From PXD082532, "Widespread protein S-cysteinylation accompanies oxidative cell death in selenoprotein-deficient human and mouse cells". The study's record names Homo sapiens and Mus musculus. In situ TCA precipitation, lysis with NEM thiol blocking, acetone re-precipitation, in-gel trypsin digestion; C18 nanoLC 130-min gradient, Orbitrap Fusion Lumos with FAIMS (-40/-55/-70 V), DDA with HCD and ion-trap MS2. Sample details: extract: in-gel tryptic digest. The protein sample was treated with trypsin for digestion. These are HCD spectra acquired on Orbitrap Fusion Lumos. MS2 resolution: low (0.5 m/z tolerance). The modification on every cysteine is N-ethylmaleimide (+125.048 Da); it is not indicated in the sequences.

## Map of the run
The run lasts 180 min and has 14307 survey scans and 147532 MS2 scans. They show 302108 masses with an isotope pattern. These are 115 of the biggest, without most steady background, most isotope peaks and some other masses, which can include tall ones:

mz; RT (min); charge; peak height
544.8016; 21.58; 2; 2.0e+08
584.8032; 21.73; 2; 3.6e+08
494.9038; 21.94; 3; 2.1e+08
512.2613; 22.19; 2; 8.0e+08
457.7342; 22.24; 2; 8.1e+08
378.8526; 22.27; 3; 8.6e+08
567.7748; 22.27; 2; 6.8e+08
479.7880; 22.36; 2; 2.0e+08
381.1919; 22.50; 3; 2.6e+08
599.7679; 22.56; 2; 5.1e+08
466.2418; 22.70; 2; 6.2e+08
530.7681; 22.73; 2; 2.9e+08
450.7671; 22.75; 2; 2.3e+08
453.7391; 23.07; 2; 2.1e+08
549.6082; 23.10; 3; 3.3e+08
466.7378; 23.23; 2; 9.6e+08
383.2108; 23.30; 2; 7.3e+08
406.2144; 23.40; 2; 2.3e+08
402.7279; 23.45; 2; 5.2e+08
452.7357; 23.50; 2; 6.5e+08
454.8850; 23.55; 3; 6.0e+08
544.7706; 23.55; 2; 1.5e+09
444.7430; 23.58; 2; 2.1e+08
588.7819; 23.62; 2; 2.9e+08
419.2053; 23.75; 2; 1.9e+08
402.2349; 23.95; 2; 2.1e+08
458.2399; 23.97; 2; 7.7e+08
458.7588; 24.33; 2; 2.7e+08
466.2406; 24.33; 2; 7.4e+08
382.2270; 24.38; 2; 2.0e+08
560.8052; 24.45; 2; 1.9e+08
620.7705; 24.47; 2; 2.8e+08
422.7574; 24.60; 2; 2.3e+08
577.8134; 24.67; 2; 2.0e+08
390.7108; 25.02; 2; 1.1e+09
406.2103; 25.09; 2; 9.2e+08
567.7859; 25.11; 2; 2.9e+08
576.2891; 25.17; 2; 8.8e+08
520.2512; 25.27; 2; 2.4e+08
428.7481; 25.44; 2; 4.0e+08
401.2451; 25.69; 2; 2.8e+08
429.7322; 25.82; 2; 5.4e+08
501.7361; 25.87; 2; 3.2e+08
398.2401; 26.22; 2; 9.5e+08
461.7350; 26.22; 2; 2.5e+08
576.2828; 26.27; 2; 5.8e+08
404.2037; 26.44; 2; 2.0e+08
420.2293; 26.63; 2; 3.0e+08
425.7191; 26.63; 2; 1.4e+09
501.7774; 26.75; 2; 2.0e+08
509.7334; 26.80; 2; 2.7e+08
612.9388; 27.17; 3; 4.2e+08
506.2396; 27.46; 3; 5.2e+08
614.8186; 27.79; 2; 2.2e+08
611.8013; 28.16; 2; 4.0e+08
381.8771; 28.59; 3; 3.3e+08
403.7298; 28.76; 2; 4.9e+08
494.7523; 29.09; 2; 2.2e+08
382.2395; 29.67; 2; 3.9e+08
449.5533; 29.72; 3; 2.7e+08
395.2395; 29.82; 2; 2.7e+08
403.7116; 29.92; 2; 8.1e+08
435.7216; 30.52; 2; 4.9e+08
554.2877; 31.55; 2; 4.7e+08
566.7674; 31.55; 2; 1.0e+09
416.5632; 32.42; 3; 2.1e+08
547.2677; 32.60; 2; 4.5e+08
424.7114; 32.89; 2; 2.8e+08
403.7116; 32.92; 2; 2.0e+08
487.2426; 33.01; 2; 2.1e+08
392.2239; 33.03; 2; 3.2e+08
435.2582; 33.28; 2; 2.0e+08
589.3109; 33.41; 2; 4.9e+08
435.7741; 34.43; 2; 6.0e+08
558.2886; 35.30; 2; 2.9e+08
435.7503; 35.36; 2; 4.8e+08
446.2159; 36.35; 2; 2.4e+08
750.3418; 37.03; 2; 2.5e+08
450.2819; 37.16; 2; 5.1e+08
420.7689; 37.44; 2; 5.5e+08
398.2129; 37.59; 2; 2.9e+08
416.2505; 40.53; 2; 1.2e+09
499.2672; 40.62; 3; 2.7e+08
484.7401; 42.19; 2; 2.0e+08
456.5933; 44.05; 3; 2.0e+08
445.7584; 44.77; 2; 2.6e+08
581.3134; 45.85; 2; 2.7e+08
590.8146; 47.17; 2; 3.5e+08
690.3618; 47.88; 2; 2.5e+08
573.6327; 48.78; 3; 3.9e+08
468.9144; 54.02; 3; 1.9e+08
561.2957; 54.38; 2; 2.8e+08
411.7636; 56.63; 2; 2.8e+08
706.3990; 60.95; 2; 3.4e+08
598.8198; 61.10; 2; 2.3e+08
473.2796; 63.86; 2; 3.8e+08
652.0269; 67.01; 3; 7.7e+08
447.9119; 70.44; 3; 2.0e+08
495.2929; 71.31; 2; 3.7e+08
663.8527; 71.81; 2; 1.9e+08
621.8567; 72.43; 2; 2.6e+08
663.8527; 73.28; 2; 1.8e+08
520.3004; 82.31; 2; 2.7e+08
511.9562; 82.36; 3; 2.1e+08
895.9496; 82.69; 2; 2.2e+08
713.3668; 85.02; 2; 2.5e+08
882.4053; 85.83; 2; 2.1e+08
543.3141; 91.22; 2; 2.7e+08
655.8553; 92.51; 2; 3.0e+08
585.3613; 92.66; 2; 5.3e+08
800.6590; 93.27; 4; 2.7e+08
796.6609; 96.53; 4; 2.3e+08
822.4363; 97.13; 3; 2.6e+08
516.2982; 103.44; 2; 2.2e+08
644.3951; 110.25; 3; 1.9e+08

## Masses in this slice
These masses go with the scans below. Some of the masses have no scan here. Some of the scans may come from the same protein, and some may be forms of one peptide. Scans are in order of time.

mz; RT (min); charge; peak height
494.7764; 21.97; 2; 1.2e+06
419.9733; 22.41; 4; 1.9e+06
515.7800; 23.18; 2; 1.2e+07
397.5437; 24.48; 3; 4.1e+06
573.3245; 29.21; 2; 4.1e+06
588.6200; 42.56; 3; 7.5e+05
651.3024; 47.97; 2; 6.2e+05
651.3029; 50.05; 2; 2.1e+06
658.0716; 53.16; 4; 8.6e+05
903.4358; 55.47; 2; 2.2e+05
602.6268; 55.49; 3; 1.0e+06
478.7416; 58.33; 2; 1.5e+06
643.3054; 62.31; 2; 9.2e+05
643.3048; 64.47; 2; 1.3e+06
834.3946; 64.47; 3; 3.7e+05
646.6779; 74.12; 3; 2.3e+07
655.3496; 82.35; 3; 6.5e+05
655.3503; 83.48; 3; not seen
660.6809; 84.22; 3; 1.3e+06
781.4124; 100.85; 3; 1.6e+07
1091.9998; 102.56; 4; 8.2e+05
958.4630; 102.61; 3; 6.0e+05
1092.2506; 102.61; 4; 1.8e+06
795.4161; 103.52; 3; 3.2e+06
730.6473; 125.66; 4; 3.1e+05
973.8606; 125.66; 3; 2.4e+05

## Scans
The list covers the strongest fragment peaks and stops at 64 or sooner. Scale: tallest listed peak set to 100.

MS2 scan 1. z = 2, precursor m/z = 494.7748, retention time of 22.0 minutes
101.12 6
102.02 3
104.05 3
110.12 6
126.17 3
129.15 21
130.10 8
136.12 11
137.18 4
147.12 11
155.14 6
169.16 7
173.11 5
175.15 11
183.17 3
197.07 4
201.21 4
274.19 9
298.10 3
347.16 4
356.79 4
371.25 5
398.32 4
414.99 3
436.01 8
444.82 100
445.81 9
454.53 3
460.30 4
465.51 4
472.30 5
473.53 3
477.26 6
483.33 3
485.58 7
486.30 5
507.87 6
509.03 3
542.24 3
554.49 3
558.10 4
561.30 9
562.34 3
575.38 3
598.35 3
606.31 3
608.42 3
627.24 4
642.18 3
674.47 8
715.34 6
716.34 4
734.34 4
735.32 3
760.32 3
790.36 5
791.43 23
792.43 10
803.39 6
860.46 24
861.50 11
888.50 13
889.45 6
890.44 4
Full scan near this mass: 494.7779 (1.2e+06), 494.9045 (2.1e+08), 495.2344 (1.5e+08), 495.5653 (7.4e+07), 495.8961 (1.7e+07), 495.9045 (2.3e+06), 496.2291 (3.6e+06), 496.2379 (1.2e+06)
Identified fragments: 175.15 = y1 +R, 274.19 = y2 +V, 460.30 = y4 +GE, 561.30 = y5 +T, 674.47 = y6 +I, 803.39 = y7 +E, 860.46 = y8 +G, 715.34 = b7, 169.16 = b2-NH3, 298.10 = b3-NH3, 101.12 = a1, 562.34 = y5 M+1, 716.34 = b7 M+1, 861.50 = y8 M+1
Possible peptides: {"KGEITGEVR": 0.50, "KGELTGEVR": 0.50}
The I/L forms fit the peaks equally well.
From: Filamin-A (FLNA, P21333, Homo sapiens) (or a close relative)

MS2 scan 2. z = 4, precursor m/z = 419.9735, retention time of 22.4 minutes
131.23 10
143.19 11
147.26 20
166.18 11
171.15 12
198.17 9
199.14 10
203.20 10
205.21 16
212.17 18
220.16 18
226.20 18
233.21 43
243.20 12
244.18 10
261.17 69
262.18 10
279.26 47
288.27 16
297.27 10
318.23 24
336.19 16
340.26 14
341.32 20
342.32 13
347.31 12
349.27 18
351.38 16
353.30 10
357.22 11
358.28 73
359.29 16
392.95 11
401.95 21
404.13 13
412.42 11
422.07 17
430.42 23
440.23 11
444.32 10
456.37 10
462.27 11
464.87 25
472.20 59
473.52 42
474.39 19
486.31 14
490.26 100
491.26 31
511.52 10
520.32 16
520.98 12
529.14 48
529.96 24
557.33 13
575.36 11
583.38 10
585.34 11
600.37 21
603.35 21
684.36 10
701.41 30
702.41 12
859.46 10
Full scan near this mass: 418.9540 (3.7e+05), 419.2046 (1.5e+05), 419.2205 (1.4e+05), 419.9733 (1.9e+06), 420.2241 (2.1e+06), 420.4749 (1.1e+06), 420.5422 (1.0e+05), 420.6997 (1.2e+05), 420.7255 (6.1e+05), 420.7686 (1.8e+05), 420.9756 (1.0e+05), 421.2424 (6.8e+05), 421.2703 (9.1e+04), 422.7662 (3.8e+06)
Identified fragments: 147.26 = y1 +K, 261.17 = y2 +N, 358.28 = y3 +P, 486.31 = y4 +K, 600.37 = y5 +N, 701.41 = y6 +T, 351.38 = y6^2, 859.46 = y8 +GT, 430.42 = y8^2, 279.26 = b2 +[Acetyl]-VH, 336.19 = b3 +G, 490.26 = b5 +PG, 603.35 = b6 +I, 243.20 = y2-H2O, 340.26 = y3-H2O, 583.38 = y5-NH3, 684.36 = y6-NH3, 472.20 = b5-H2O, 462.27 = a5, 575.36 = a6, 585.34 = b6-H2O or y11-H2O^2, 359.29 = y3 M+1, 491.26 = b5 M+1, 702.41 = y6 M+1
Possible peptides: {"[Acetyl]-VHGPGIQSGTTNKPNK": 0.90}
From: Filamin-A (FLNA, P21333, Homo sapiens)

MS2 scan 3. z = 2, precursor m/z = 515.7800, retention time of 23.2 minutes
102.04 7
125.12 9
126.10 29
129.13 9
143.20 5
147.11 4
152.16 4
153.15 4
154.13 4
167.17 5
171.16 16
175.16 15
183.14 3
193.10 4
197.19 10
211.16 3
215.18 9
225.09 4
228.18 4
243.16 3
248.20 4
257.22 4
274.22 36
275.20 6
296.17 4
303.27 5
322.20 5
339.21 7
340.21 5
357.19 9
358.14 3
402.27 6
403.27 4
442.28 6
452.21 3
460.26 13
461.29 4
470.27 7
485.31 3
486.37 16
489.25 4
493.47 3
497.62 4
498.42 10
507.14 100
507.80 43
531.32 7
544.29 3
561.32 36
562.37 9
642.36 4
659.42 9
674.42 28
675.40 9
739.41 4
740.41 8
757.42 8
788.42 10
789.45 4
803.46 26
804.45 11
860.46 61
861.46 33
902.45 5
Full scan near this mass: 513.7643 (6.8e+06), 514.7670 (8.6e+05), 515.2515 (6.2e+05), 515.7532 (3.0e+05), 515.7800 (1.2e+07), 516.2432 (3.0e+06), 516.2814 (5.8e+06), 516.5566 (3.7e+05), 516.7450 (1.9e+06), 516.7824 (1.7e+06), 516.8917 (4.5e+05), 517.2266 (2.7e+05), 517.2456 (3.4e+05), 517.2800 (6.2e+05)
Identified fragments: 175.16 = y1 +R, 274.22 = y2 +V, 403.27 = y3 +E, 460.26 = y4 +G, 561.32 = y5 +T, 674.42 = y6 +I, 803.46 = y7 +E, 402.27 = y7^2, 860.46 = y8 +G, 171.16 = b1 +[Acetyl]-K, 228.18 = b2 +G, 357.19 = b3 +E, 470.27 = b4 +I, 757.42 = b7 +TGE, 257.22 = y2-NH3, 544.29 = y5-NH3, 211.16 = b2-NH3, 339.21 = b3-H2O, 452.21 = b4-H2O, 739.41 = b7-H2O, 740.41 = b7-NH3, 143.20 = a1, 507.14 = p-H2O^2, 358.14 = b3 M+1, 461.29 = y4 M+1, 562.37 = y5 M+1, 675.40 = y6 M+1, 804.45 = y7 M+1, 861.46 = y8 M+1
Possible peptides: {"[Acetyl]-KGEITGEVR": 0.60, "[Acetyl]-KGELTGEVR": 0.30}
The I/L forms fit the peaks equally well.
From: Filamin-A (FLNA, P21333, Homo sapiens) (or a close relative)

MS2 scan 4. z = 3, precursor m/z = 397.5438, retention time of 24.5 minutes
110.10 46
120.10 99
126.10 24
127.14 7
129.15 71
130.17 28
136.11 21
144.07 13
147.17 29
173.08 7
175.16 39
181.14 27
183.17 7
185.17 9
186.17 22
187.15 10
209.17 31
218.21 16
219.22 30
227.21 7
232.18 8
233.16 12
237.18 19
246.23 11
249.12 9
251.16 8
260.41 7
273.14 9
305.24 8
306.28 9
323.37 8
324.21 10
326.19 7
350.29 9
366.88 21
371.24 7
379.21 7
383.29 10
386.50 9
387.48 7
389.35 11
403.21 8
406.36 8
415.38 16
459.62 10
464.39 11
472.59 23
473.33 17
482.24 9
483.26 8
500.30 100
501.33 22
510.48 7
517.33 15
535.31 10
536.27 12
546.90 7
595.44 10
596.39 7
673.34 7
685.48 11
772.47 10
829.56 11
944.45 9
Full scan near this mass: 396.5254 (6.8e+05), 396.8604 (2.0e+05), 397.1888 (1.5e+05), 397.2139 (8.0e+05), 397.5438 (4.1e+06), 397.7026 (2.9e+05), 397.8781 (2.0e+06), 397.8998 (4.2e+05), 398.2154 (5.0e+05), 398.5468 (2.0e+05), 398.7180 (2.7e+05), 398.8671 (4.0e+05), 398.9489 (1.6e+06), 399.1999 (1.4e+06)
Identified fragments: 147.17 = y1 +K, 246.23 = y2 +V, 383.29 = y3 +H, 482.24 = y4 +V, 595.44 = y5 +L, 366.88 = y6^2 +H, 459.62 = y8^2 +GE, 510.48 = y9^2 +T, 273.14 = b2 +[Acetyl]-ET, 473.33 = b8^2, 129.15 = y1-H2O, 144.07 = a1, 464.39 = b8-H2O^2 or y4-H2O, 110.10 = immonium H
Possible peptides: {"[Acetyl]-ETGEHLVHVK": 0.85}
From: Filamin-A (FLNA, P21333, Homo sapiens)

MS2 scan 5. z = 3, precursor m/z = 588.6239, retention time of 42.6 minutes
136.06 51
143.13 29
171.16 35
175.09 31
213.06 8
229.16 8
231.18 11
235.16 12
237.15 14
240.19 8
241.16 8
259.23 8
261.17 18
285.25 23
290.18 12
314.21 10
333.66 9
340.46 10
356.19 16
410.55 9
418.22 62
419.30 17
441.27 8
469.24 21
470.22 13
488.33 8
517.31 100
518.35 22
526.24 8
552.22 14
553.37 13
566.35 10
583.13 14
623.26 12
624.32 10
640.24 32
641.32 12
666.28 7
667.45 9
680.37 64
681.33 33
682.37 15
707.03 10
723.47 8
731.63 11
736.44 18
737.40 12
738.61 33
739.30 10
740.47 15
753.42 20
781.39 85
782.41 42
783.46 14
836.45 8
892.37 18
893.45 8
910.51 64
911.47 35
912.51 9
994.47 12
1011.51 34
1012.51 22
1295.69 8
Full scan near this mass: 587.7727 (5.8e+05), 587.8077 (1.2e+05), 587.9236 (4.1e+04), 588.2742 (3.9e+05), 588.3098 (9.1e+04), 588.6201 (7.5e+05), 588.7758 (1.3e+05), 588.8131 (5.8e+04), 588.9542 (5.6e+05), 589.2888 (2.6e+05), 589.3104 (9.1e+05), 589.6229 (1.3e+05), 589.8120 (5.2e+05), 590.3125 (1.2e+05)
Identified fragments: 175.09 = y1 +R, 290.18 = y2 +D, 418.22 = y3 +Q, 517.31 = y4 +V, 259.23 = y4^2, 680.37 = y5 +Y, 781.39 = y6 +T, 910.51 = y7 +E, 1011.51 = y8 +T, 1295.69 = y11 +GNL, 740.47 = y13^2 +PS, 171.16 = b2 +VA, 285.25 = b3 +N, 469.24 = b5 +PS, 235.16 = b5^2, 526.24 = b6 +G, 640.24 = b7 +N, 753.42 = b8 +L, 892.37 = y7-H2O, 994.47 = y8-NH3, 623.26 = b7-NH3, 836.45 = b9-H2O, 143.13 = a2, 441.27 = a5, 136.06 = immonium Y, 419.30 = y3 M+1, 518.35 = y4 M+1, 641.32 = b7 M+1, 681.33 = y5 M+1, 782.41 = y6 M+1, 911.47 = y7 M+1, 1012.51 = y8 M+1
Possible peptides: {"VANPSGNLTETYVQDR": 0.99}
From: Filamin-A (FLNA, P21333, Homo sapiens)

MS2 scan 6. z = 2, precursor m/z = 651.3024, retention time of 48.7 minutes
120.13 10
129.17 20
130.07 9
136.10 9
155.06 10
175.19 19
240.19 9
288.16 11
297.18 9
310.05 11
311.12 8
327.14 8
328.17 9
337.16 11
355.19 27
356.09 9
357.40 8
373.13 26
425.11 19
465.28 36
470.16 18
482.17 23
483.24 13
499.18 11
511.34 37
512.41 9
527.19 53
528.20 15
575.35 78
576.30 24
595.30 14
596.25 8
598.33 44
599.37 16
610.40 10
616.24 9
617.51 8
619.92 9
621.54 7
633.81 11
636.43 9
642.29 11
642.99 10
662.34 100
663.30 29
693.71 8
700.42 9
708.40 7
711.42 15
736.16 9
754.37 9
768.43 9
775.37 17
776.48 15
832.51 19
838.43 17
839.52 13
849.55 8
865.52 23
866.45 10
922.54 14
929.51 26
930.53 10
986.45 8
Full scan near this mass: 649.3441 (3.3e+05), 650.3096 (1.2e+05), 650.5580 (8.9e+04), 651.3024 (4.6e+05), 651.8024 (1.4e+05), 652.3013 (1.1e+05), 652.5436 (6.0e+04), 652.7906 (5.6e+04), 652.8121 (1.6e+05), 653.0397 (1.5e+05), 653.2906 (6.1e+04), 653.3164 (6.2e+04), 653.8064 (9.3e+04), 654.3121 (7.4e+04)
Identified fragments: 175.19 = y1 +R, 575.35 = y5, 662.34 = y6 +S, 775.37 = y7 +L, 832.51 = y8 +G, 929.51 = y9 +P, 465.28 = y9^2, 986.45 = y10 +G, 373.13 = b3 +CSG, 470.16 = b4 +P, 527.19 = b5 +G, 355.19 = b3-H2O, 288.16 = a2, 499.18 = a5, 642.29 = p-H2O^2, 356.09 = b3-H2O M+1, 528.20 = b5 M+1, 576.30 = y5 M+1, 663.30 = y6 M+1, 930.53 = y9 M+1
Possible peptides: {"CSGPGLSPGM[Oxidation]VR": 0.99}
From: Filamin-A (FLNA, P21333, Homo sapiens)

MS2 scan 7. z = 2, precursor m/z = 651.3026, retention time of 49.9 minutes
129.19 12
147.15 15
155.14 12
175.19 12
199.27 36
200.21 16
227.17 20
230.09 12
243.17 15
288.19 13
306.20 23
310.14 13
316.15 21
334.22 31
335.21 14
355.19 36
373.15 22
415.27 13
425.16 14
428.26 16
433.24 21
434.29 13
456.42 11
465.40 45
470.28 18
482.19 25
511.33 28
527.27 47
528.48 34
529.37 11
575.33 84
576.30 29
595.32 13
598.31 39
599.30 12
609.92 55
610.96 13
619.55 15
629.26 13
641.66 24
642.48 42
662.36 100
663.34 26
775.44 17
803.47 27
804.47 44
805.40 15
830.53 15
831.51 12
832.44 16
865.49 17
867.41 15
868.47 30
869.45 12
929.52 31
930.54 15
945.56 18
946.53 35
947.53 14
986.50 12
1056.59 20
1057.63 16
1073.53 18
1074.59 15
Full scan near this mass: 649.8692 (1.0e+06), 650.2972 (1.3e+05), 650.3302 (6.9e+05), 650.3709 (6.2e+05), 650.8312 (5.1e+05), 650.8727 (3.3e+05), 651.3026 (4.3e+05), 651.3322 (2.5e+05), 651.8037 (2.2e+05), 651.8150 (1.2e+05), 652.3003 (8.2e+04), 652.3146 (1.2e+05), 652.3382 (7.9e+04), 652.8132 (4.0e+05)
The same precursor as scan 6. Shared peaks include that scan's y1, y5, y6, y7, y8, y9, y9^2 and y10.
Identified fragments: 175.19 = y1 +R, 575.33 = y5, 662.36 = y6 +S, 775.44 = y7 +L, 832.44 = y8 +G, 929.52 = y9 +P, 465.40 = y9^2, 986.50 = y10 +G, 1073.53 = y11 +S, 316.15 = b2 +CS, 373.15 = b3 +G, 470.28 = b4 +P, 527.27 = b5 +G, 1056.59 = y11-NH3, 355.19 = b3-H2O, 288.19 = a2, 642.48 = p-H2O^2, 576.30 = y5 M+1, 663.34 = y6 M+1, 930.54 = y9 M+1, 1057.63 = y11-NH3 M+1, 1074.59 = y11 M+1
Possible peptides: {"CSGPGLSPGM[Oxidation]VR": 0.99}
From: Filamin-A (FLNA, P21333, Homo sapiens)

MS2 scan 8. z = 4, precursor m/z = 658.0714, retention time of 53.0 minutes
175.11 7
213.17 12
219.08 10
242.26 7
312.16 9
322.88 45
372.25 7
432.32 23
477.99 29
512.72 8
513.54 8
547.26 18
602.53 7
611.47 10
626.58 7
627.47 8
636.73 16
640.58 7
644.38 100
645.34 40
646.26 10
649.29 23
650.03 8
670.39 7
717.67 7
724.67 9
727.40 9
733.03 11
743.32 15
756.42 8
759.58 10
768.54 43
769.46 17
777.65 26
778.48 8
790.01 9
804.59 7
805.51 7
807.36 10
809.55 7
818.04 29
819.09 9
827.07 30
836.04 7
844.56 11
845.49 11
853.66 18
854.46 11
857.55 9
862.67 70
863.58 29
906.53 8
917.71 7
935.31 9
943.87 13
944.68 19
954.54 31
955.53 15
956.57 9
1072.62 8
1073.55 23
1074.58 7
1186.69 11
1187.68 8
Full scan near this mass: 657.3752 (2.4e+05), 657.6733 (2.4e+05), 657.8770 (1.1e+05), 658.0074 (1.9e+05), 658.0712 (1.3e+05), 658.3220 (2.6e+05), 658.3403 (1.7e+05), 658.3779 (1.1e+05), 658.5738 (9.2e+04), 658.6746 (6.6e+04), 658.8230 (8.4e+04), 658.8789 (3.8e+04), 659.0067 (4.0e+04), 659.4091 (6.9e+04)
Identified fragments: no assignments
Possible peptides: unknown

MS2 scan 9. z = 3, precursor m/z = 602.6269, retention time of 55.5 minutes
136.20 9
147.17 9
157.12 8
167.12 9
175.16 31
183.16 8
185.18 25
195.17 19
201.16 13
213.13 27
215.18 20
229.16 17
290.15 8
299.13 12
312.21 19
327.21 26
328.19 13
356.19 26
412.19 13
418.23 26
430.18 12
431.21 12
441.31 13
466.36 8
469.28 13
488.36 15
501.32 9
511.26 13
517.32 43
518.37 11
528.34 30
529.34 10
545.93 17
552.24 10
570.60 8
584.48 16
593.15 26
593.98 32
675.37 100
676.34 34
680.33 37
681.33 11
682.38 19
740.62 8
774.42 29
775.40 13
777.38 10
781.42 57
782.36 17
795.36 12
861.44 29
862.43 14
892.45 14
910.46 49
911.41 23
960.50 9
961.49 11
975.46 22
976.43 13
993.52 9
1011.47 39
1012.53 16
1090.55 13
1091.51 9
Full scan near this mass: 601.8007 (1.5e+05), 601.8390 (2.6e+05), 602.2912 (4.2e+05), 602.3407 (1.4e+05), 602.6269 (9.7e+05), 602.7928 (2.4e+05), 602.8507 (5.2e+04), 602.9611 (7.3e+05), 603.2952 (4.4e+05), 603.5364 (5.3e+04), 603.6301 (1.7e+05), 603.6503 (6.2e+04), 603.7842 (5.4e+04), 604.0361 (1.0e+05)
Against scan 5, the neutral mass is about 42.01 Da heavier. Shared peaks include scan 5's y2, y3, y4, y5, y6, y7, y8 and y13^2. Shifted by that mass: that scan's b2 to 213.13, b3 to 327.21, b5 to 511.26, b7 to 682.38, b8 to 795.36.
Identified fragments: 175.16 = y1 +R, 290.15 = y2 +D, 418.23 = y3 +Q, 517.32 = y4 +V, 680.33 = y5 +Y, 781.42 = y6 +T, 910.46 = y7 +E, 1011.47 = y8 +T, 740.62 = y13^2, 213.13 = b2 +[Acetyl]-VA, 327.21 = b3 +N, 511.26 = b5 +PS, 682.38 = b7 +GN, 795.36 = b8 +L, 157.12 = y1-H2O, 892.45 = y7-H2O, 993.52 = y8-H2O, 195.17 = b2-H2O, 777.38 = b8-H2O, 185.18 = a2, 299.13 = a3, 136.20 = immonium Y, 518.37 = y4 M+1, 681.33 = y5 M+1, 782.36 = y6 M+1, 911.41 = y7 M+1, 1012.53 = y8 M+1
Possible peptides: {"[Acetyl]-VANPSGNLTETYVQDR": 0.85}
From: Filamin-A (FLNA, P21333, Homo sapiens)

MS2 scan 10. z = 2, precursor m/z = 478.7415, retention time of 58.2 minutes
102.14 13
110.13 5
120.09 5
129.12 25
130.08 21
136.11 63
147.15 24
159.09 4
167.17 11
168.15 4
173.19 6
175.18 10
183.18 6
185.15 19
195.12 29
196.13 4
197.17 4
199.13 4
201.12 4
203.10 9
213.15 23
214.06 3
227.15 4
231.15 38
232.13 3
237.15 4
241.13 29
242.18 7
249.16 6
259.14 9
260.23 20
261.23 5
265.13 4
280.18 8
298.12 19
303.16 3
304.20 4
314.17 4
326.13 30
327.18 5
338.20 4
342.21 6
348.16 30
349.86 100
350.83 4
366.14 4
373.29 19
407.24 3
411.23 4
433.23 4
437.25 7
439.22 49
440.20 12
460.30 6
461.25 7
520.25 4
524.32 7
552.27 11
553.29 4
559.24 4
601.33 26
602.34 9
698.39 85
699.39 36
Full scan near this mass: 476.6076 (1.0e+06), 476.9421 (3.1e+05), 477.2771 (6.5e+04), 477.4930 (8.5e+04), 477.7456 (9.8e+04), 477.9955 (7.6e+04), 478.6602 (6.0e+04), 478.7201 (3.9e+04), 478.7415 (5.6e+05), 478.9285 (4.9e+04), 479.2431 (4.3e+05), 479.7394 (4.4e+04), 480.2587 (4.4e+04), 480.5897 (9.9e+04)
Identified fragments: 147.15 = y1 +K, 260.23 = y2 +L, 373.29 = y3 +L, 601.33 = y4 +C, 698.39 = y5 +P, 349.86 = y5^2, 259.14 = b2 +EE, 129.12 = y1-H2O, 241.13 = b2-H2O, 338.20 = b3-H2O, 102.14 = a1, 231.15 = a2, 602.34 = y4 M+1, 699.39 = y5 M+1
Possible peptides: {"EEPCLLK": 0.95}
From: Filamin-A (FLNA, P21333, Homo sapiens) (or a close relative)

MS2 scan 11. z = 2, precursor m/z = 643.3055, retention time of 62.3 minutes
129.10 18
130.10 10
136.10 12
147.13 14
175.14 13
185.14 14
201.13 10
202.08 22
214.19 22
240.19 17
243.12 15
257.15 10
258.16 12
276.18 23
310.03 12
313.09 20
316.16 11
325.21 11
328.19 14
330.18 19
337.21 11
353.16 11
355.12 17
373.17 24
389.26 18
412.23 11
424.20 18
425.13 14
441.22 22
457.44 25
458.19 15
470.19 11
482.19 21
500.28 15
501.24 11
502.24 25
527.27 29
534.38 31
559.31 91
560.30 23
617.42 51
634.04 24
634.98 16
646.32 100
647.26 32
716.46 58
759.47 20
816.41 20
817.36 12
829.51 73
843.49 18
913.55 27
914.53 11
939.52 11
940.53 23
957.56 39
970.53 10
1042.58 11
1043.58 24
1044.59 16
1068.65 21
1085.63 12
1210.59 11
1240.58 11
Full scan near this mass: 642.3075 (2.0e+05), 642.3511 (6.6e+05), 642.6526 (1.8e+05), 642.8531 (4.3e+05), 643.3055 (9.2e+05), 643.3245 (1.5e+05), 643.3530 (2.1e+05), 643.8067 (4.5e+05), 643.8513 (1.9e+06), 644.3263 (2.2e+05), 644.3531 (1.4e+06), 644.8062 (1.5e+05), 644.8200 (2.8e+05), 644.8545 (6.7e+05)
Against scan 6, this peptide measures about 15.99 Da lighter. The peaks in common include that scan's b3, b4, b5 and y1. Moved by the same mass: that scan's y5 to 559.31, y6 to 646.32, y7 to 759.47, y8 to 816.41, y9 to 913.55.
Identified fragments: 175.14 = y1 +R, 559.31 = y5, 646.32 = y6 +S, 759.47 = y7 +L, 816.41 = y8 +G, 913.55 = y9 +P, 457.44 = y9^2, 970.53 = y10 +G, 316.16 = b2 +CS, 373.17 = b3 +G, 470.19 = b4 +P, 527.27 = b5 +G, 355.12 = b3-H2O, 201.13 = a1, 560.30 = y5 M+1, 647.26 = y6 M+1, 817.36 = y8 M+1, 914.53 = y9 M+1
Possible peptides: {"CSGPGLSPGMVR": 0.99}
From: Filamin-A (FLNA, P21333, Homo sapiens)

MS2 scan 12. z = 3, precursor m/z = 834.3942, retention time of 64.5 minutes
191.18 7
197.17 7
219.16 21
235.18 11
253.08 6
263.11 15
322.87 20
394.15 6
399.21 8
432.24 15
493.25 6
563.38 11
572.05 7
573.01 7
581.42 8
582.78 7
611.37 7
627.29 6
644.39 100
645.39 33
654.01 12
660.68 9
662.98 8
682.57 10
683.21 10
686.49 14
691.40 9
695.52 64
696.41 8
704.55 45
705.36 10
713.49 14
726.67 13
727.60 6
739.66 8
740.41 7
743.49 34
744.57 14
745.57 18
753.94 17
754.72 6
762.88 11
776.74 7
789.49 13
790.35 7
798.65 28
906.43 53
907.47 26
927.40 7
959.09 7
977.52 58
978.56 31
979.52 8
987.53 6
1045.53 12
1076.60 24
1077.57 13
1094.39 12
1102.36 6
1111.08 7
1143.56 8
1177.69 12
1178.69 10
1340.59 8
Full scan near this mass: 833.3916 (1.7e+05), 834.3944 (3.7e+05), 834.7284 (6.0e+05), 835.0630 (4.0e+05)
Identified fragments: 432.24 = y4, 644.39 = y6 +PD, 322.87 = y6^2, 743.49 = y7 +V, 906.43 = y8 +Y, 977.52 = y9 +A, 1076.60 = y10 +V, 1177.69 = y11 +T, 1340.59 = y12 +Y, 660.68 = y18^3, 1111.08 = y20^2 +IQ, 394.15 = b3 +[Acetyl]-THI, 581.42 = b10^2, 662.98 = b11^2 +Y, 713.49 = b12^2 +T, 762.88 = b13^2 +V, 627.29 = y6-NH3, 1045.53 = y19-H2O^2, 263.11 = b2-H2O, 1143.56 = b10-H2O, 654.01 = b11-H2O^2, 704.55 = b12-H2O^2, 753.94 = b13-H2O^2, 789.49 = b14-H2O^2, 253.08 = a2, 798.65 = b14^2 or y15-H2O^2, 645.39 = y6 M+1, 744.57 = y7 M+1, 907.47 = y8 M+1, 978.56 = y9 M+1, 1077.57 = y10 M+1, 1178.69 = y11 M+1
Possible peptides: {"[Acetyl]-THIQDNHDGTYTVAYVPDVTGR": 0.35}
From: Filamin-A (FLNA, P21333, Homo sapiens), if the peptide is right

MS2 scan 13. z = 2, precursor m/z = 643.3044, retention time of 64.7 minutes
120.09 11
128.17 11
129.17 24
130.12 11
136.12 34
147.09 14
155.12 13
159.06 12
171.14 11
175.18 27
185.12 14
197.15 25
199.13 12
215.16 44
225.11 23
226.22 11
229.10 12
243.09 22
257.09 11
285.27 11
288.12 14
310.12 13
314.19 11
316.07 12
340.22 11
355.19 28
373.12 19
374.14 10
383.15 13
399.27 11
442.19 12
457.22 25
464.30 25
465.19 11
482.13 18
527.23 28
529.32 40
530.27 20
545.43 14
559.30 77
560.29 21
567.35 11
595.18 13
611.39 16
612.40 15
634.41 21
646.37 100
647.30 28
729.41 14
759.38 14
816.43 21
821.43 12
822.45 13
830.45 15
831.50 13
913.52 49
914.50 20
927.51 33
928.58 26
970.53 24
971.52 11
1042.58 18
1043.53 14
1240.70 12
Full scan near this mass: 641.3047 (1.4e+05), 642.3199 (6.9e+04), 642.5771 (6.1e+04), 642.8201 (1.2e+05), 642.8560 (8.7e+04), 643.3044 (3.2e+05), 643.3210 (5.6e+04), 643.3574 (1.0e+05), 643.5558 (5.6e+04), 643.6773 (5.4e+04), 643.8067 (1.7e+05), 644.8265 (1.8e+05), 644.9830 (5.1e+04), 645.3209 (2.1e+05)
Same precursor as scan 11, but 2 min later. Recurring here: that scan's y1, y5, y6, y7, y8, y9, y9^2 and y10.
Identified fragments: 175.18 = y1 +R, 559.30 = y5, 646.37 = y6 +S, 759.38 = y7 +L, 816.43 = y8 +G, 913.52 = y9 +P, 457.22 = y9^2, 970.53 = y10 +G, 529.32 = y11^2 +S, 316.07 = b2 +CS, 373.12 = b3 +G, 527.23 = b5 +PG, 355.19 = b3-H2O, 288.12 = a2, 442.19 = a4, 634.41 = p-H2O^2, 560.29 = y5 M+1, 647.30 = y6 M+1, 914.50 = y9 M+1, 971.52 = y10 M+1
Possible peptides: {"CSGPGLSPGMVR": 0.99}
From: Filamin-A (FLNA, P21333, Homo sapiens)

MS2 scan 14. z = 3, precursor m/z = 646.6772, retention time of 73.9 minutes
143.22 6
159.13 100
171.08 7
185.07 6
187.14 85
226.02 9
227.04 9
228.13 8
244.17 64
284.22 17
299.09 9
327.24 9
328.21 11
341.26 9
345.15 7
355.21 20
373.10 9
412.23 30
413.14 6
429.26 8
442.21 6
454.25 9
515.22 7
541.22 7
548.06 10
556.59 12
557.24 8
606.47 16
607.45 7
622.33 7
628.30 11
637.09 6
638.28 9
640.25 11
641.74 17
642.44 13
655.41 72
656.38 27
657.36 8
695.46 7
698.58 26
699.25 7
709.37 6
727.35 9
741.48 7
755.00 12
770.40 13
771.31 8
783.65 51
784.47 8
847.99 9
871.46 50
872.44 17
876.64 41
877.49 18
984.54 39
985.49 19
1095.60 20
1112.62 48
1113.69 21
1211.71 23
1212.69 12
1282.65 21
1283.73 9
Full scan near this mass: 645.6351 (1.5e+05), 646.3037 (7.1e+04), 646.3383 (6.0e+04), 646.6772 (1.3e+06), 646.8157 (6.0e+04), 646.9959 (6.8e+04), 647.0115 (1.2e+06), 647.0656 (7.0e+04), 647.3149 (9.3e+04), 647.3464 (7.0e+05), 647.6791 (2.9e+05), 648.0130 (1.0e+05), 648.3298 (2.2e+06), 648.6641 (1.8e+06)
Identified fragments: 244.17 = y2 +PK, 429.26 = y4 +GK, 655.41 = y6 +PE, 328.21 = y6^2, 770.40 = y7 +D, 871.46 = y8 +T, 984.54 = y9 +I, 1112.62 = y10 +Q, 557.24 = y10^2, 1211.71 = y11 +V, 606.47 = y11^2, 1282.65 = y12 +A, 641.74 = y12^2, 698.58 = y13^2 +L, 755.00 = y14^2 +L, 783.65 = y15^2 +G, 876.64 = y17^2 +GE, 187.14 = b2 +DA, 373.10 = b4 +GE, 727.35 = b8, 541.22 = y5-NH3, 1095.60 = y10-NH3, 548.06 = y10-H2O^2, 226.02 = b3-H2O, 709.37 = b8-H2O, 159.13 = a2, 345.15 = a4, 515.22 = a6, 628.30 = a7, 355.21 = y3-NH3 or b4-H2O, 412.23 = y4-NH3 or b5-H2O, 638.28 = b7-H2O or y6-NH3, 847.99 = y16^2 or b17^2, 771.31 = y7 M+1, 872.44 = y8 M+1, 985.49 = y9 M+1, 1113.69 = y10 M+1, 1212.69 = y11 M+1
Possible peptides: {"DAGEGLLAVQITDPEGKPK": 0.99}
From: Filamin-A (FLNA, P21333, Homo sapiens)

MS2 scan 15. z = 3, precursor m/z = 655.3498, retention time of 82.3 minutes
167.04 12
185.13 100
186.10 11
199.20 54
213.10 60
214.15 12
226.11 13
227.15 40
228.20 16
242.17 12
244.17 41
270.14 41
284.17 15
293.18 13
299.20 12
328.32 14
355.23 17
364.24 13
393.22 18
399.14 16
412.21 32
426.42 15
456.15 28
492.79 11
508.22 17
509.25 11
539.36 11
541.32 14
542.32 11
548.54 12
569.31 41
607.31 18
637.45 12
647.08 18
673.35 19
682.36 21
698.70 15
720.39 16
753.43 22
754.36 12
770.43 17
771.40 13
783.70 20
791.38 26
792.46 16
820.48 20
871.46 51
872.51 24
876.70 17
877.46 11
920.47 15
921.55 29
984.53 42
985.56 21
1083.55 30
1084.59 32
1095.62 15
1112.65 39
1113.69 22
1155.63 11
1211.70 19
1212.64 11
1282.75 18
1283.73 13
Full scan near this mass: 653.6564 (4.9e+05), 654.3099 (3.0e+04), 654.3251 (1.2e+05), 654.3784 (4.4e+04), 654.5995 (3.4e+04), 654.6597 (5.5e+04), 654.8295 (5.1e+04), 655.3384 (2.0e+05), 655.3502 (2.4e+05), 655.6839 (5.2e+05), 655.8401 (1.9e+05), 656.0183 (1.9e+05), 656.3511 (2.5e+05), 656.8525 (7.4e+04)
Relative to scan 14, this peptide measures about 26.02 Da heavier. Recurring here: scan 14's y8, y9, y10, y11, y12, y13^2, y15^2 and y17^2. Moved by the same mass: scan 14's b2 to 213.10, b4 to 399.14, b8 to 753.43.
Identified fragments: 244.17 = y2 +PK, 328.32 = y6^2, 770.43 = y7 +D, 871.46 = y8 +T, 984.53 = y9 +I, 492.79 = y9^2, 1112.65 = y10 +Q, 1211.70 = y11 +V, 1282.75 = y12 +A, 698.70 = y13^2 +L, 783.70 = y15^2 +GL, 876.70 = y17^2 +GE, 213.10 = b2 +[Delta:H(2)C(2)]-DA, 270.14 = b3 +G, 399.14 = b4 +E, 456.15 = b5 +G, 569.31 = b6 +L, 682.36 = b7 +L, 753.43 = b8 +A, 227.15 = y2-NH3, 355.23 = y3-NH3, 1095.62 = y10-NH3, 185.13 = a2, 242.17 = a3, 541.32 = y5-NH3 or a6, 754.36 = b8 M+1, 872.51 = y8 M+1, 985.56 = y9 M+1, 1113.69 = y10 M+1, 1212.64 = y11 M+1, 1283.73 = y12 M+1
Possible peptides: {"[Delta:H(2)C(2)]-DAGEGLLAVQITDPEGKPK": 0.90}
From: Filamin-A (FLNA, P21333, Homo sapiens)

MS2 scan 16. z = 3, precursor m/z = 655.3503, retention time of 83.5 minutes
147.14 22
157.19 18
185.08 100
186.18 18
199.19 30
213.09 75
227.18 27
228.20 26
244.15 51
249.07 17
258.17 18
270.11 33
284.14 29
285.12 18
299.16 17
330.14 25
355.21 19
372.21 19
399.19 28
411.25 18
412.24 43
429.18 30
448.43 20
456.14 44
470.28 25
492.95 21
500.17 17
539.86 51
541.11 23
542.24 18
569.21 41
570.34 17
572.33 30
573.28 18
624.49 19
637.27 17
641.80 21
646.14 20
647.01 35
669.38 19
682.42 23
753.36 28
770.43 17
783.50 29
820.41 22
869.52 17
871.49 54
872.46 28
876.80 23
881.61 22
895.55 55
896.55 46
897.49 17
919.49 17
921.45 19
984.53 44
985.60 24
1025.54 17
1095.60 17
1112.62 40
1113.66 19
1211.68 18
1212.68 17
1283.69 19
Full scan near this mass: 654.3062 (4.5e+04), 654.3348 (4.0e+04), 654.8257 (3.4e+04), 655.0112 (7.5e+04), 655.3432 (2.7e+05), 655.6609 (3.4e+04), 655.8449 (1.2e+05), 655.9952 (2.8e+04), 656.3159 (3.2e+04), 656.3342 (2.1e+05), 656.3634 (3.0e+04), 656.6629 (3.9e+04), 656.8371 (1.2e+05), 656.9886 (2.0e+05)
The same precursor as scan 15. Recurring here: that scan's y7, y8, y9, y9^2, y10, y11, y15^2 and y17^2.
Identified fragments: 147.14 = y1 +K, 244.15 = y2 +P, 372.21 = y3 +K, 429.18 = y4 +G, 770.43 = y7 +DPE, 871.49 = y8 +T, 984.53 = y9 +I, 492.95 = y9^2, 1112.62 = y10 +Q, 1211.68 = y11 +V, 641.80 = y12^2 +A, 783.50 = y15^2 +GLL, 876.80 = y17^2 +GE, 213.09 = b2 +[Delta:H(2)C(2)]-DA, 270.11 = b3 +G, 399.19 = b4 +E, 456.14 = b5 +G, 569.21 = b6 +L, 682.42 = b7 +L, 753.36 = b8 +A, 227.18 = y2-NH3, 355.21 = y3-NH3, 411.25 = y4-H2O, 412.24 = y4-NH3, 1095.60 = y10-NH3, 185.08 = a2, 570.34 = b6 M+1, 872.46 = y8 M+1, 985.60 = y9 M+1, 1113.66 = y10 M+1, 1212.68 = y11 M+1
Possible peptides: {"[Delta:H(2)C(2)]-DAGEGLLAVQITDPEGKPK": 0.90}
From: Filamin-A (FLNA, P21333, Homo sapiens)

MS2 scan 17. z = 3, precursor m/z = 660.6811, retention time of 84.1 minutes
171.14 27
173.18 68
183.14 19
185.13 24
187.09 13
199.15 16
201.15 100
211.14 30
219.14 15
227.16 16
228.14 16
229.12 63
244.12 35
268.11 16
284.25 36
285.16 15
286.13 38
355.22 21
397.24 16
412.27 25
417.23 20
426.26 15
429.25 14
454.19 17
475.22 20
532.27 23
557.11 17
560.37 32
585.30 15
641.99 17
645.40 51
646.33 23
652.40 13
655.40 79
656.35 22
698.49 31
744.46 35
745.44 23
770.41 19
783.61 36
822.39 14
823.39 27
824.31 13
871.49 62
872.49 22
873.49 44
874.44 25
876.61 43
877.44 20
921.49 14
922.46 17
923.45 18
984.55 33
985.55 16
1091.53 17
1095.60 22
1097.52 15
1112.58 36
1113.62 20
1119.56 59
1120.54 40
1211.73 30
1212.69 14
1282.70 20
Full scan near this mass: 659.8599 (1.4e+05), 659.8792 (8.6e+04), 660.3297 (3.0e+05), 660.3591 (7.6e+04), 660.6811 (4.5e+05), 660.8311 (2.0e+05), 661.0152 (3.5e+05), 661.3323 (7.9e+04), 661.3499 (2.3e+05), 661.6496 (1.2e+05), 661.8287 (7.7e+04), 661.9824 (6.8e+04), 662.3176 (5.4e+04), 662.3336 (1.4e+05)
Identified fragments: 244.12 = y2 +PK, 429.25 = y4 +GK, 655.40 = y6 +PE, 770.41 = y7 +D, 871.49 = y8 +T, 984.55 = y9 +I, 1112.58 = y10 +Q, 557.11 = y10^2, 1211.73 = y11 +V, 1282.70 = y12 +A, 641.99 = y12^2, 698.49 = y13^2 +L, 783.61 = y15^2 +GL, 876.61 = y17^2 +GE, 229.12 = b2 +[Acetyl]-DA, 286.13 = b3 +G, 585.30 = b6 +EGL, 227.16 = y2-NH3, 355.22 = y3-NH3, 412.27 = y4-NH3, 1095.60 = y10-NH3, 211.14 = b2-H2O, 268.11 = b3-H2O, 397.24 = b4-H2O, 454.19 = b5-H2O, 201.15 = a2, 656.35 = y6 M+1, 872.49 = y8 M+1, 985.55 = y9 M+1, 1113.62 = y10 M+1, 1212.69 = y11 M+1
Possible peptides: {"[Acetyl]-DAGEGLLAVQITDPEGKPK": 0.25}
From: Filamin-A (FLNA, P21333, Homo sapiens), if the peptide is right

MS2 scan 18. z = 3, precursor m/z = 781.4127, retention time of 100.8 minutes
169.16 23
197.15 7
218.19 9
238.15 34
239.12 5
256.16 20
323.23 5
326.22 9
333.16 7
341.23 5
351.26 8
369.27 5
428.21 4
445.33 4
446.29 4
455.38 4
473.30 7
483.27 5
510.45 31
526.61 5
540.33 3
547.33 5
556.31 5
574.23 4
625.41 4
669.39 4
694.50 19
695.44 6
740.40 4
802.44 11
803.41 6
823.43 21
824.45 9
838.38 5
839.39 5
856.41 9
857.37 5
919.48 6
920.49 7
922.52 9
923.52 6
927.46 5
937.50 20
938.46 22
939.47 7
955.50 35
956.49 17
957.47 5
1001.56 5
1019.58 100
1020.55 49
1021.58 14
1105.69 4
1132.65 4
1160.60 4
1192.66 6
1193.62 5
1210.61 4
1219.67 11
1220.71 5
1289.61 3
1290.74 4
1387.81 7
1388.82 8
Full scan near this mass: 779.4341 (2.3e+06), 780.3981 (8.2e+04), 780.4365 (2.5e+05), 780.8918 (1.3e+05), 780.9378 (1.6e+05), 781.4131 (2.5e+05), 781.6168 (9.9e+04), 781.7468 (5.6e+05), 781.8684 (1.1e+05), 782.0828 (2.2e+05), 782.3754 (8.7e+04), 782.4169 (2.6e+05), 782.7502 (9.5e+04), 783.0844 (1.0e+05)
Identified fragments: 218.19 = y2 +AK, 333.16 = y3 +D, 446.29 = y4 +I, 547.33 = y5 +T, 823.43 = y7 +EF, 922.52 = y8 +V, 1019.58 = y9 +P, 510.45 = y9^2, 1132.65 = y10 +L, 1219.67 = y11 +S, 1290.74 = y12 +A, 1387.81 = y13 +P, 483.27 = b6, 856.41 = b10, 955.50 = b11 +V, 1210.61 = b14 +PAS, 428.21 = y4-H2O, 1001.56 = y9-H2O, 838.38 = b10-H2O, 937.50 = b11-H2O, 938.46 = b11-NH3, 1192.66 = b14-H2O, 694.50 = y13^2 or y6, 824.45 = y7 M+1, 857.37 = b10 M+1, 923.52 = y8 M+1, 939.47 = b11-NH3 M+1, 956.49 = b11 M+1, 1020.55 = y9 M+1, 1220.71 = y11 M+1, 1388.82 = y13 M+1
Possible peptides: {"ASGPGLNTTGVPASLPVEFTIDAK": 0.98}
From: Filamin-A (FLNA, P21333, Homo sapiens)

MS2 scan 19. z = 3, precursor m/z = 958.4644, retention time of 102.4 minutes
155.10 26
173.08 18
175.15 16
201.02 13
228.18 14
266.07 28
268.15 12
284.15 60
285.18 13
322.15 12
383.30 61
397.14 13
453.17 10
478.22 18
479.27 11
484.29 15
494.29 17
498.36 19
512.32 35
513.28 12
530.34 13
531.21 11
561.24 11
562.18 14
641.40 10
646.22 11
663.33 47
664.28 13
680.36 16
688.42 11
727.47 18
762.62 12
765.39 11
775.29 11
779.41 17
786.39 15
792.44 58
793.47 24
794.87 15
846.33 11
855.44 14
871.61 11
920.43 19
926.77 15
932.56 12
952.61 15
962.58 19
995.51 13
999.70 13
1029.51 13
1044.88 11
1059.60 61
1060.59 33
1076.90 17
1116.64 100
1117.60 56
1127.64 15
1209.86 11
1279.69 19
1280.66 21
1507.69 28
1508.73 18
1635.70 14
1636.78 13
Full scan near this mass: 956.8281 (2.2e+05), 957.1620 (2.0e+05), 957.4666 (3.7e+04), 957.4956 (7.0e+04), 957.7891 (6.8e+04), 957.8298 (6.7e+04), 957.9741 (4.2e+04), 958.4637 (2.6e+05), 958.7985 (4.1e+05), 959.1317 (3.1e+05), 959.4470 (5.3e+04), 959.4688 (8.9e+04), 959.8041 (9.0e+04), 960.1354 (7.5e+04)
Identified fragments: 175.15 = y1 +R, 322.15 = y2 +F, 478.22 = y4 +GV, 663.33 = y6 +GQ, 792.44 = y7 +E, 962.58 = y9 +GI, 1059.60 = y10 +P, 530.34 = y10^2, 1116.64 = y11 +G, 1279.69 = y12 +Y, 1507.69 = y13 +C, 1635.70 = y14 +Q, 284.15 = b2 +[Acetyl]-LQ, 383.30 = b3 +V, 512.32 = b4 +E, 680.36 = b6 +PA, 779.41 = b7 +V, 995.51 = b9 +DT, 494.29 = b4-H2O, 484.29 = a4, 952.61 = p-H2O^3, 513.28 = b4 M+1, 664.28 = y6 M+1, 793.47 = y7 M+1, 1060.59 = y10 M+1, 1117.60 = y11 M+1, 1508.73 = y13 M+1, 1636.78 = y14 M+1
Possible peptides: {"[Acetyl]-LQVEPAVDTSGVQCYGPGIEGQGVFR": 0.85}
From: Filamin-A (FLNA, P21333, Homo sapiens)

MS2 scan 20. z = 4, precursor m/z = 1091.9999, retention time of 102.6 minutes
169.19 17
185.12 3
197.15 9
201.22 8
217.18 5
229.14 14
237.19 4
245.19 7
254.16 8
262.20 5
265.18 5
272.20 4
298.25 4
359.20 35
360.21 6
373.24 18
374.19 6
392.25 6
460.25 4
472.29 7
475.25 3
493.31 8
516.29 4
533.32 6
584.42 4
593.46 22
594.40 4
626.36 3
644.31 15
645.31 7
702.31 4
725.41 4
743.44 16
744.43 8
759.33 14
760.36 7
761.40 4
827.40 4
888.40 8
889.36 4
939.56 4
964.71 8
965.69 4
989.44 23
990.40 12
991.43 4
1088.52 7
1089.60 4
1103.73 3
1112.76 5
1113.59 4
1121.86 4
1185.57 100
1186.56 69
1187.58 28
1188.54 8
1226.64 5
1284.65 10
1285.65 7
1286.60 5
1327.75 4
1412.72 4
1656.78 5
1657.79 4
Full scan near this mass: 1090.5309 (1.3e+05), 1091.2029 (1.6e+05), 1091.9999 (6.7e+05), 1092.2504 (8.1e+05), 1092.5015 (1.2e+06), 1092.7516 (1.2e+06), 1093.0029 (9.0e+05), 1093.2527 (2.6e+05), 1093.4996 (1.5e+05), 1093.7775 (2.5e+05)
Identified fragments: 262.20 = y2 +SR, 359.20 = y3 +P, 702.31 = y5 +CD, 759.33 = y6 +G, 888.40 = y7 +E, 989.44 = y8 +T, 1088.52 = y9 +V, 1185.57 = y10 +P, 593.46 = y10^2, 1284.65 = y11 +V, 1412.72 = y12 +Q, 1656.78 = y14 +PF, 964.71 = y17^2 +PSS, 229.14 = b2 +VE, 392.25 = b3 +Y, 493.31 = b4 +T, 245.19 = y2-NH3, 475.25 = b4-H2O, 201.22 = a2, 725.41 = a6, 360.21 = y3 M+1, 760.36 = y6 M+1, 889.36 = y7 M+1, 990.40 = y8 M+1, 1089.60 = y9 M+1, 1186.56 = y10 M+1, 1285.65 = y11 M+1, 1657.79 = y14 M+1
Possible peptides: {"VEYTPYEEGLHSVDVTYDGSPVPSSPFQVPVTEGCDPSR": 0.90}
From: Filamin-A (FLNA, P21333, Homo sapiens)

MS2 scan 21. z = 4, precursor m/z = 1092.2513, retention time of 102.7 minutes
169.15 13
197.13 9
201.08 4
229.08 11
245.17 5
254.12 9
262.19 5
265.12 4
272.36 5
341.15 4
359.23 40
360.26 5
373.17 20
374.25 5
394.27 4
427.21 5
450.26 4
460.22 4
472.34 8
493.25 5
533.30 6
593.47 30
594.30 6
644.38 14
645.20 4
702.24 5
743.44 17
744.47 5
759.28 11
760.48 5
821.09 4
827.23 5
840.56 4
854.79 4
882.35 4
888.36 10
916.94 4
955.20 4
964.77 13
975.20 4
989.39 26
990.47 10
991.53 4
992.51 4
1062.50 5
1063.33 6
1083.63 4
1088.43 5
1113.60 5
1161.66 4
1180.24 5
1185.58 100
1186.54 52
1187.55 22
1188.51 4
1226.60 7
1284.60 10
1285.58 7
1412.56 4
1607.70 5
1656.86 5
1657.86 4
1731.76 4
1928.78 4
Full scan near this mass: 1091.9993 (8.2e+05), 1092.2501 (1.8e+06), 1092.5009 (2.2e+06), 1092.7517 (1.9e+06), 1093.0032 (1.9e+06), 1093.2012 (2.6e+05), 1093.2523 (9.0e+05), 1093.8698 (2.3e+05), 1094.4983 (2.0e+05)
Identified fragments: 262.19 = y2 +SR, 359.23 = y3 +P, 702.24 = y5 +CD, 759.28 = y6 +G, 888.36 = y7 +E, 989.39 = y8 +T, 1088.43 = y9 +V, 1185.58 = y10 +P, 593.47 = y10^2, 1284.60 = y11 +V, 1412.56 = y12 +Q, 1656.86 = y14 +PF, 964.77 = y17^2 +PSS, 229.08 = b2 +VE, 493.25 = b4 +YT, 882.35 = b7 +PYE, 245.17 = y2-NH3, 341.15 = y3-H2O, 201.08 = a2, 360.26 = y3 M+1, 760.48 = y6 M+1, 990.47 = y8 M+1, 1186.54 = y10 M+1, 1285.58 = y11 M+1, 1657.86 = y14 M+1
Possible peptides: {"VEYTPYEEGLHSVDVTYDGSPVPSSPFQVPVTEGCDPSR via the M+1 peak": 0.90}
From: Filamin-A (FLNA, P21333, Homo sapiens)

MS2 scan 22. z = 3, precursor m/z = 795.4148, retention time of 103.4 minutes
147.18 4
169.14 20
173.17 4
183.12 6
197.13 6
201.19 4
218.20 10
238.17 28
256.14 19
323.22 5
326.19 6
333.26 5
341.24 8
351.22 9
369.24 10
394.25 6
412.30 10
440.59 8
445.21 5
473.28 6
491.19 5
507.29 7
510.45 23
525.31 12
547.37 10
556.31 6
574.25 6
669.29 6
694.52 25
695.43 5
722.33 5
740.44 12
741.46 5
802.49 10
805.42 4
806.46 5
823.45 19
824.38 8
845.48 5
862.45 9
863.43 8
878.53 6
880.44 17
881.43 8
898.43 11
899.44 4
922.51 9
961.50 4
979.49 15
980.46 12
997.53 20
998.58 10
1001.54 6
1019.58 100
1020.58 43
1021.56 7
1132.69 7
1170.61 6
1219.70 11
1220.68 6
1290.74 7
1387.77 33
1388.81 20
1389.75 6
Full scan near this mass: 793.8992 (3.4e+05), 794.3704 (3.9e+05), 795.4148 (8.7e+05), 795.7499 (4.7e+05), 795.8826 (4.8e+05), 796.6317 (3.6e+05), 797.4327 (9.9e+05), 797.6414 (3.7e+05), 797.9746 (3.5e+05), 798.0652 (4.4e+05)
Relative to scan 18, this peptide measures about 42.01 Da heavier. Recurring here: that scan's y5, y8, y9, y9^2, y10, y11, y12 and y13. Shifted by that mass: that scan's b6 to 525.31, b10 to 898.43, b11 to 997.53.
Identified fragments: 147.18 = y1 +K, 218.20 = y2 +A, 333.26 = y3 +D, 547.37 = y5 +TI, 922.51 = y8 +VEF, 1019.58 = y9 +P, 510.45 = y9^2, 1132.69 = y10 +L, 1219.70 = y11 +S, 1290.74 = y12 +A, 1387.77 = y13 +P, 525.31 = b6, 740.44 = b8 +NT, 898.43 = b10 +TG, 997.53 = b11 +V, 805.42 = y7-H2O, 806.46 = y7-NH3, 1001.54 = y9-H2O, 183.12 = b2-H2O, 394.25 = b5-H2O, 507.29 = b6-H2O, 722.33 = b8-H2O, 880.44 = b10-H2O, 979.49 = b11-H2O, 173.17 = a2, 412.30 = b5 or y7^2, 694.52 = y13^2 or y6, 741.46 = b8 M+1, 899.44 = b10 M+1, 998.58 = b11 M+1, 1020.58 = y9 M+1, 1220.68 = y11 M+1, 1388.81 = y13 M+1
Possible peptides: {"[Acetyl]-ASGPGLNTTGVPASLPVEFTIDAK": 0.65}
From: Filamin-A (FLNA, P21333, Homo sapiens), if the peptide is right

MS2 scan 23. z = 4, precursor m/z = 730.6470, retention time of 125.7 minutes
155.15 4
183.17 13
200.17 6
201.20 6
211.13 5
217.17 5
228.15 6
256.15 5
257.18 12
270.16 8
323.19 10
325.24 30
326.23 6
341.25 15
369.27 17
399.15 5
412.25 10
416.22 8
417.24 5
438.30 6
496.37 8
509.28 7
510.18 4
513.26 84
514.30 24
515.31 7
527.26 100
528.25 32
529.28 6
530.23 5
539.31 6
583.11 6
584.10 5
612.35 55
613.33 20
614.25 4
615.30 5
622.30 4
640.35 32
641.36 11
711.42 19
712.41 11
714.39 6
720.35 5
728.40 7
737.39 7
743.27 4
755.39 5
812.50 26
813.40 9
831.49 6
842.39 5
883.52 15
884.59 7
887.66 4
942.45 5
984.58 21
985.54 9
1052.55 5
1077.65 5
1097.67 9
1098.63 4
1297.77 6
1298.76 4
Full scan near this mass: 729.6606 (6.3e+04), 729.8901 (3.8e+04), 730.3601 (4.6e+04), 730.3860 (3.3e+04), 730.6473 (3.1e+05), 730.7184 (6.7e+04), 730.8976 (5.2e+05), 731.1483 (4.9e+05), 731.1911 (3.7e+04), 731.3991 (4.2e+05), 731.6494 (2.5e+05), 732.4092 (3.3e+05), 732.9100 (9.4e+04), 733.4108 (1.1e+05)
Identified fragments: 416.22 = y4, 513.26 = y5 +P, 257.18 = y5^2, 612.35 = y6 +V, 711.42 = y7 +V, 812.50 = y8 +T, 883.52 = y9 +A, 984.58 = y10 +T, 1097.67 = y11 +L, 1297.77 = y13 +SL, 183.17 = b2 +[Delta:H(2)C(2)]-VG, 270.16 = b3 +S, 341.25 = b4 +A, 412.25 = b5 +A, 527.26 = b6 +D, 640.35 = b7 +I, 737.39 = b8 +P, 369.27 = b8^2, 1077.65 = b11 +INI, 755.39 = b15^2, 496.37 = y5-NH3, 323.19 = b4-H2O, 509.28 = b6-H2O, 622.30 = b7-H2O, 155.15 = a2, 514.30 = y5 M+1, 528.25 = b6 M+1, 613.33 = y6 M+1, 641.36 = b7 M+1, 712.41 = y7 M+1, 813.40 = y8 M+1, 884.59 = y9 M+1, 985.54 = y10 M+1, 1098.63 = y11 M+1, 1298.76 = y13 M+1
Possible peptides: {"[Delta:H(2)C(2)]-VGSAADIPINISETDLSLLTATVVPPSGR": 0.85}
From: Filamin-A (FLNA, P21333, Homo sapiens)

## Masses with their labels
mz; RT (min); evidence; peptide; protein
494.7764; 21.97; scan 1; KGEITGEVR (I or L uncertain); FLNA (or a close relative)
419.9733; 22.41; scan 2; [Acetyl]-VHGPGIQSGTTNKPNK; FLNA
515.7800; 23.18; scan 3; [Acetyl]-KGEITGEVR (I or L uncertain); FLNA (or a close relative)
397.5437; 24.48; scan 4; [Acetyl]-ETGEHLVHVK; FLNA
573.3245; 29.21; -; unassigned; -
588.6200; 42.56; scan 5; VANPSGNLTETYVQDR; FLNA
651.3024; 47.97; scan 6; CSGPGLSPGM[Oxidation]VR; FLNA
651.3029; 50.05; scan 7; CSGPGLSPGM[Oxidation]VR; FLNA
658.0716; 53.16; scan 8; unassigned; -
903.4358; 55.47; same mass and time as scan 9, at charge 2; [Acetyl]-VANPSGNLTETYVQDR; FLNA
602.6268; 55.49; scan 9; [Acetyl]-VANPSGNLTETYVQDR; FLNA
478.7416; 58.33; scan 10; EEPCLLK; FLNA (or a close relative)
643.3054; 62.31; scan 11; CSGPGLSPGMVR; FLNA
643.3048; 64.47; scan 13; CSGPGLSPGMVR; FLNA
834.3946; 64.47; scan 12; [Acetyl]-THIQDNHDGTYTVAYVPDVTGR (only a guess); FLNA, if the peptide is right
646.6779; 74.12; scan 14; DAGEGLLAVQITDPEGKPK; FLNA
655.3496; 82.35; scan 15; [Delta:H(2)C(2)]-DAGEGLLAVQITDPEGKPK; FLNA
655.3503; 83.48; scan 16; [Delta:H(2)C(2)]-DAGEGLLAVQITDPEGKPK; FLNA
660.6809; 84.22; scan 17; [Acetyl]-DAGEGLLAVQITDPEGKPK (only a guess); FLNA, if the peptide is right
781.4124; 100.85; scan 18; ASGPGLNTTGVPASLPVEFTIDAK; FLNA
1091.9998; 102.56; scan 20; VEYTPYEEGLHSVDVTYDGSPVPSSPFQVPVTEGCDPSR; FLNA
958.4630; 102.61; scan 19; [Acetyl]-LQVEPAVDTSGVQCYGPGIEGQGVFR; FLNA
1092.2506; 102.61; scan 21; VEYTPYEEGLHSVDVTYDGSPVPSSPFQVPVTEGCDPSR via the M+1 peak; FLNA
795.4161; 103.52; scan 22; [Acetyl]-ASGPGLNTTGVPASLPVEFTIDAK (uncertain); FLNA, if the peptide is right
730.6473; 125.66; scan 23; [Delta:H(2)C(2)]-VGSAADIPINISETDLSLLTATVVPPSGR; FLNA
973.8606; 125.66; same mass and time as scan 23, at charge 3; [Delta:H(2)C(2)]-VGSAADIPINISETDLSLLTATVVPPSGR; FLNA

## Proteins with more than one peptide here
- Scans 1, 2, 3, 4, 5, 6, 7, 9, 10, 11, 13, 14, 15, 16, 18, 19, 20, 21 and 23: 11 peptides of Filamin-A (FLNA, P21333, Homo sapiens). These scans cover residues 1247-1272, 1297-1312, 1319-1357, 1360-1375, 1453-1464, 1550-1592, 1801-1809, 1965-2000 and 2015-2024 of its 2647 residues. 2 of the peptides could also come from a close relative. Scans 12, 17 and 22 may belong here too.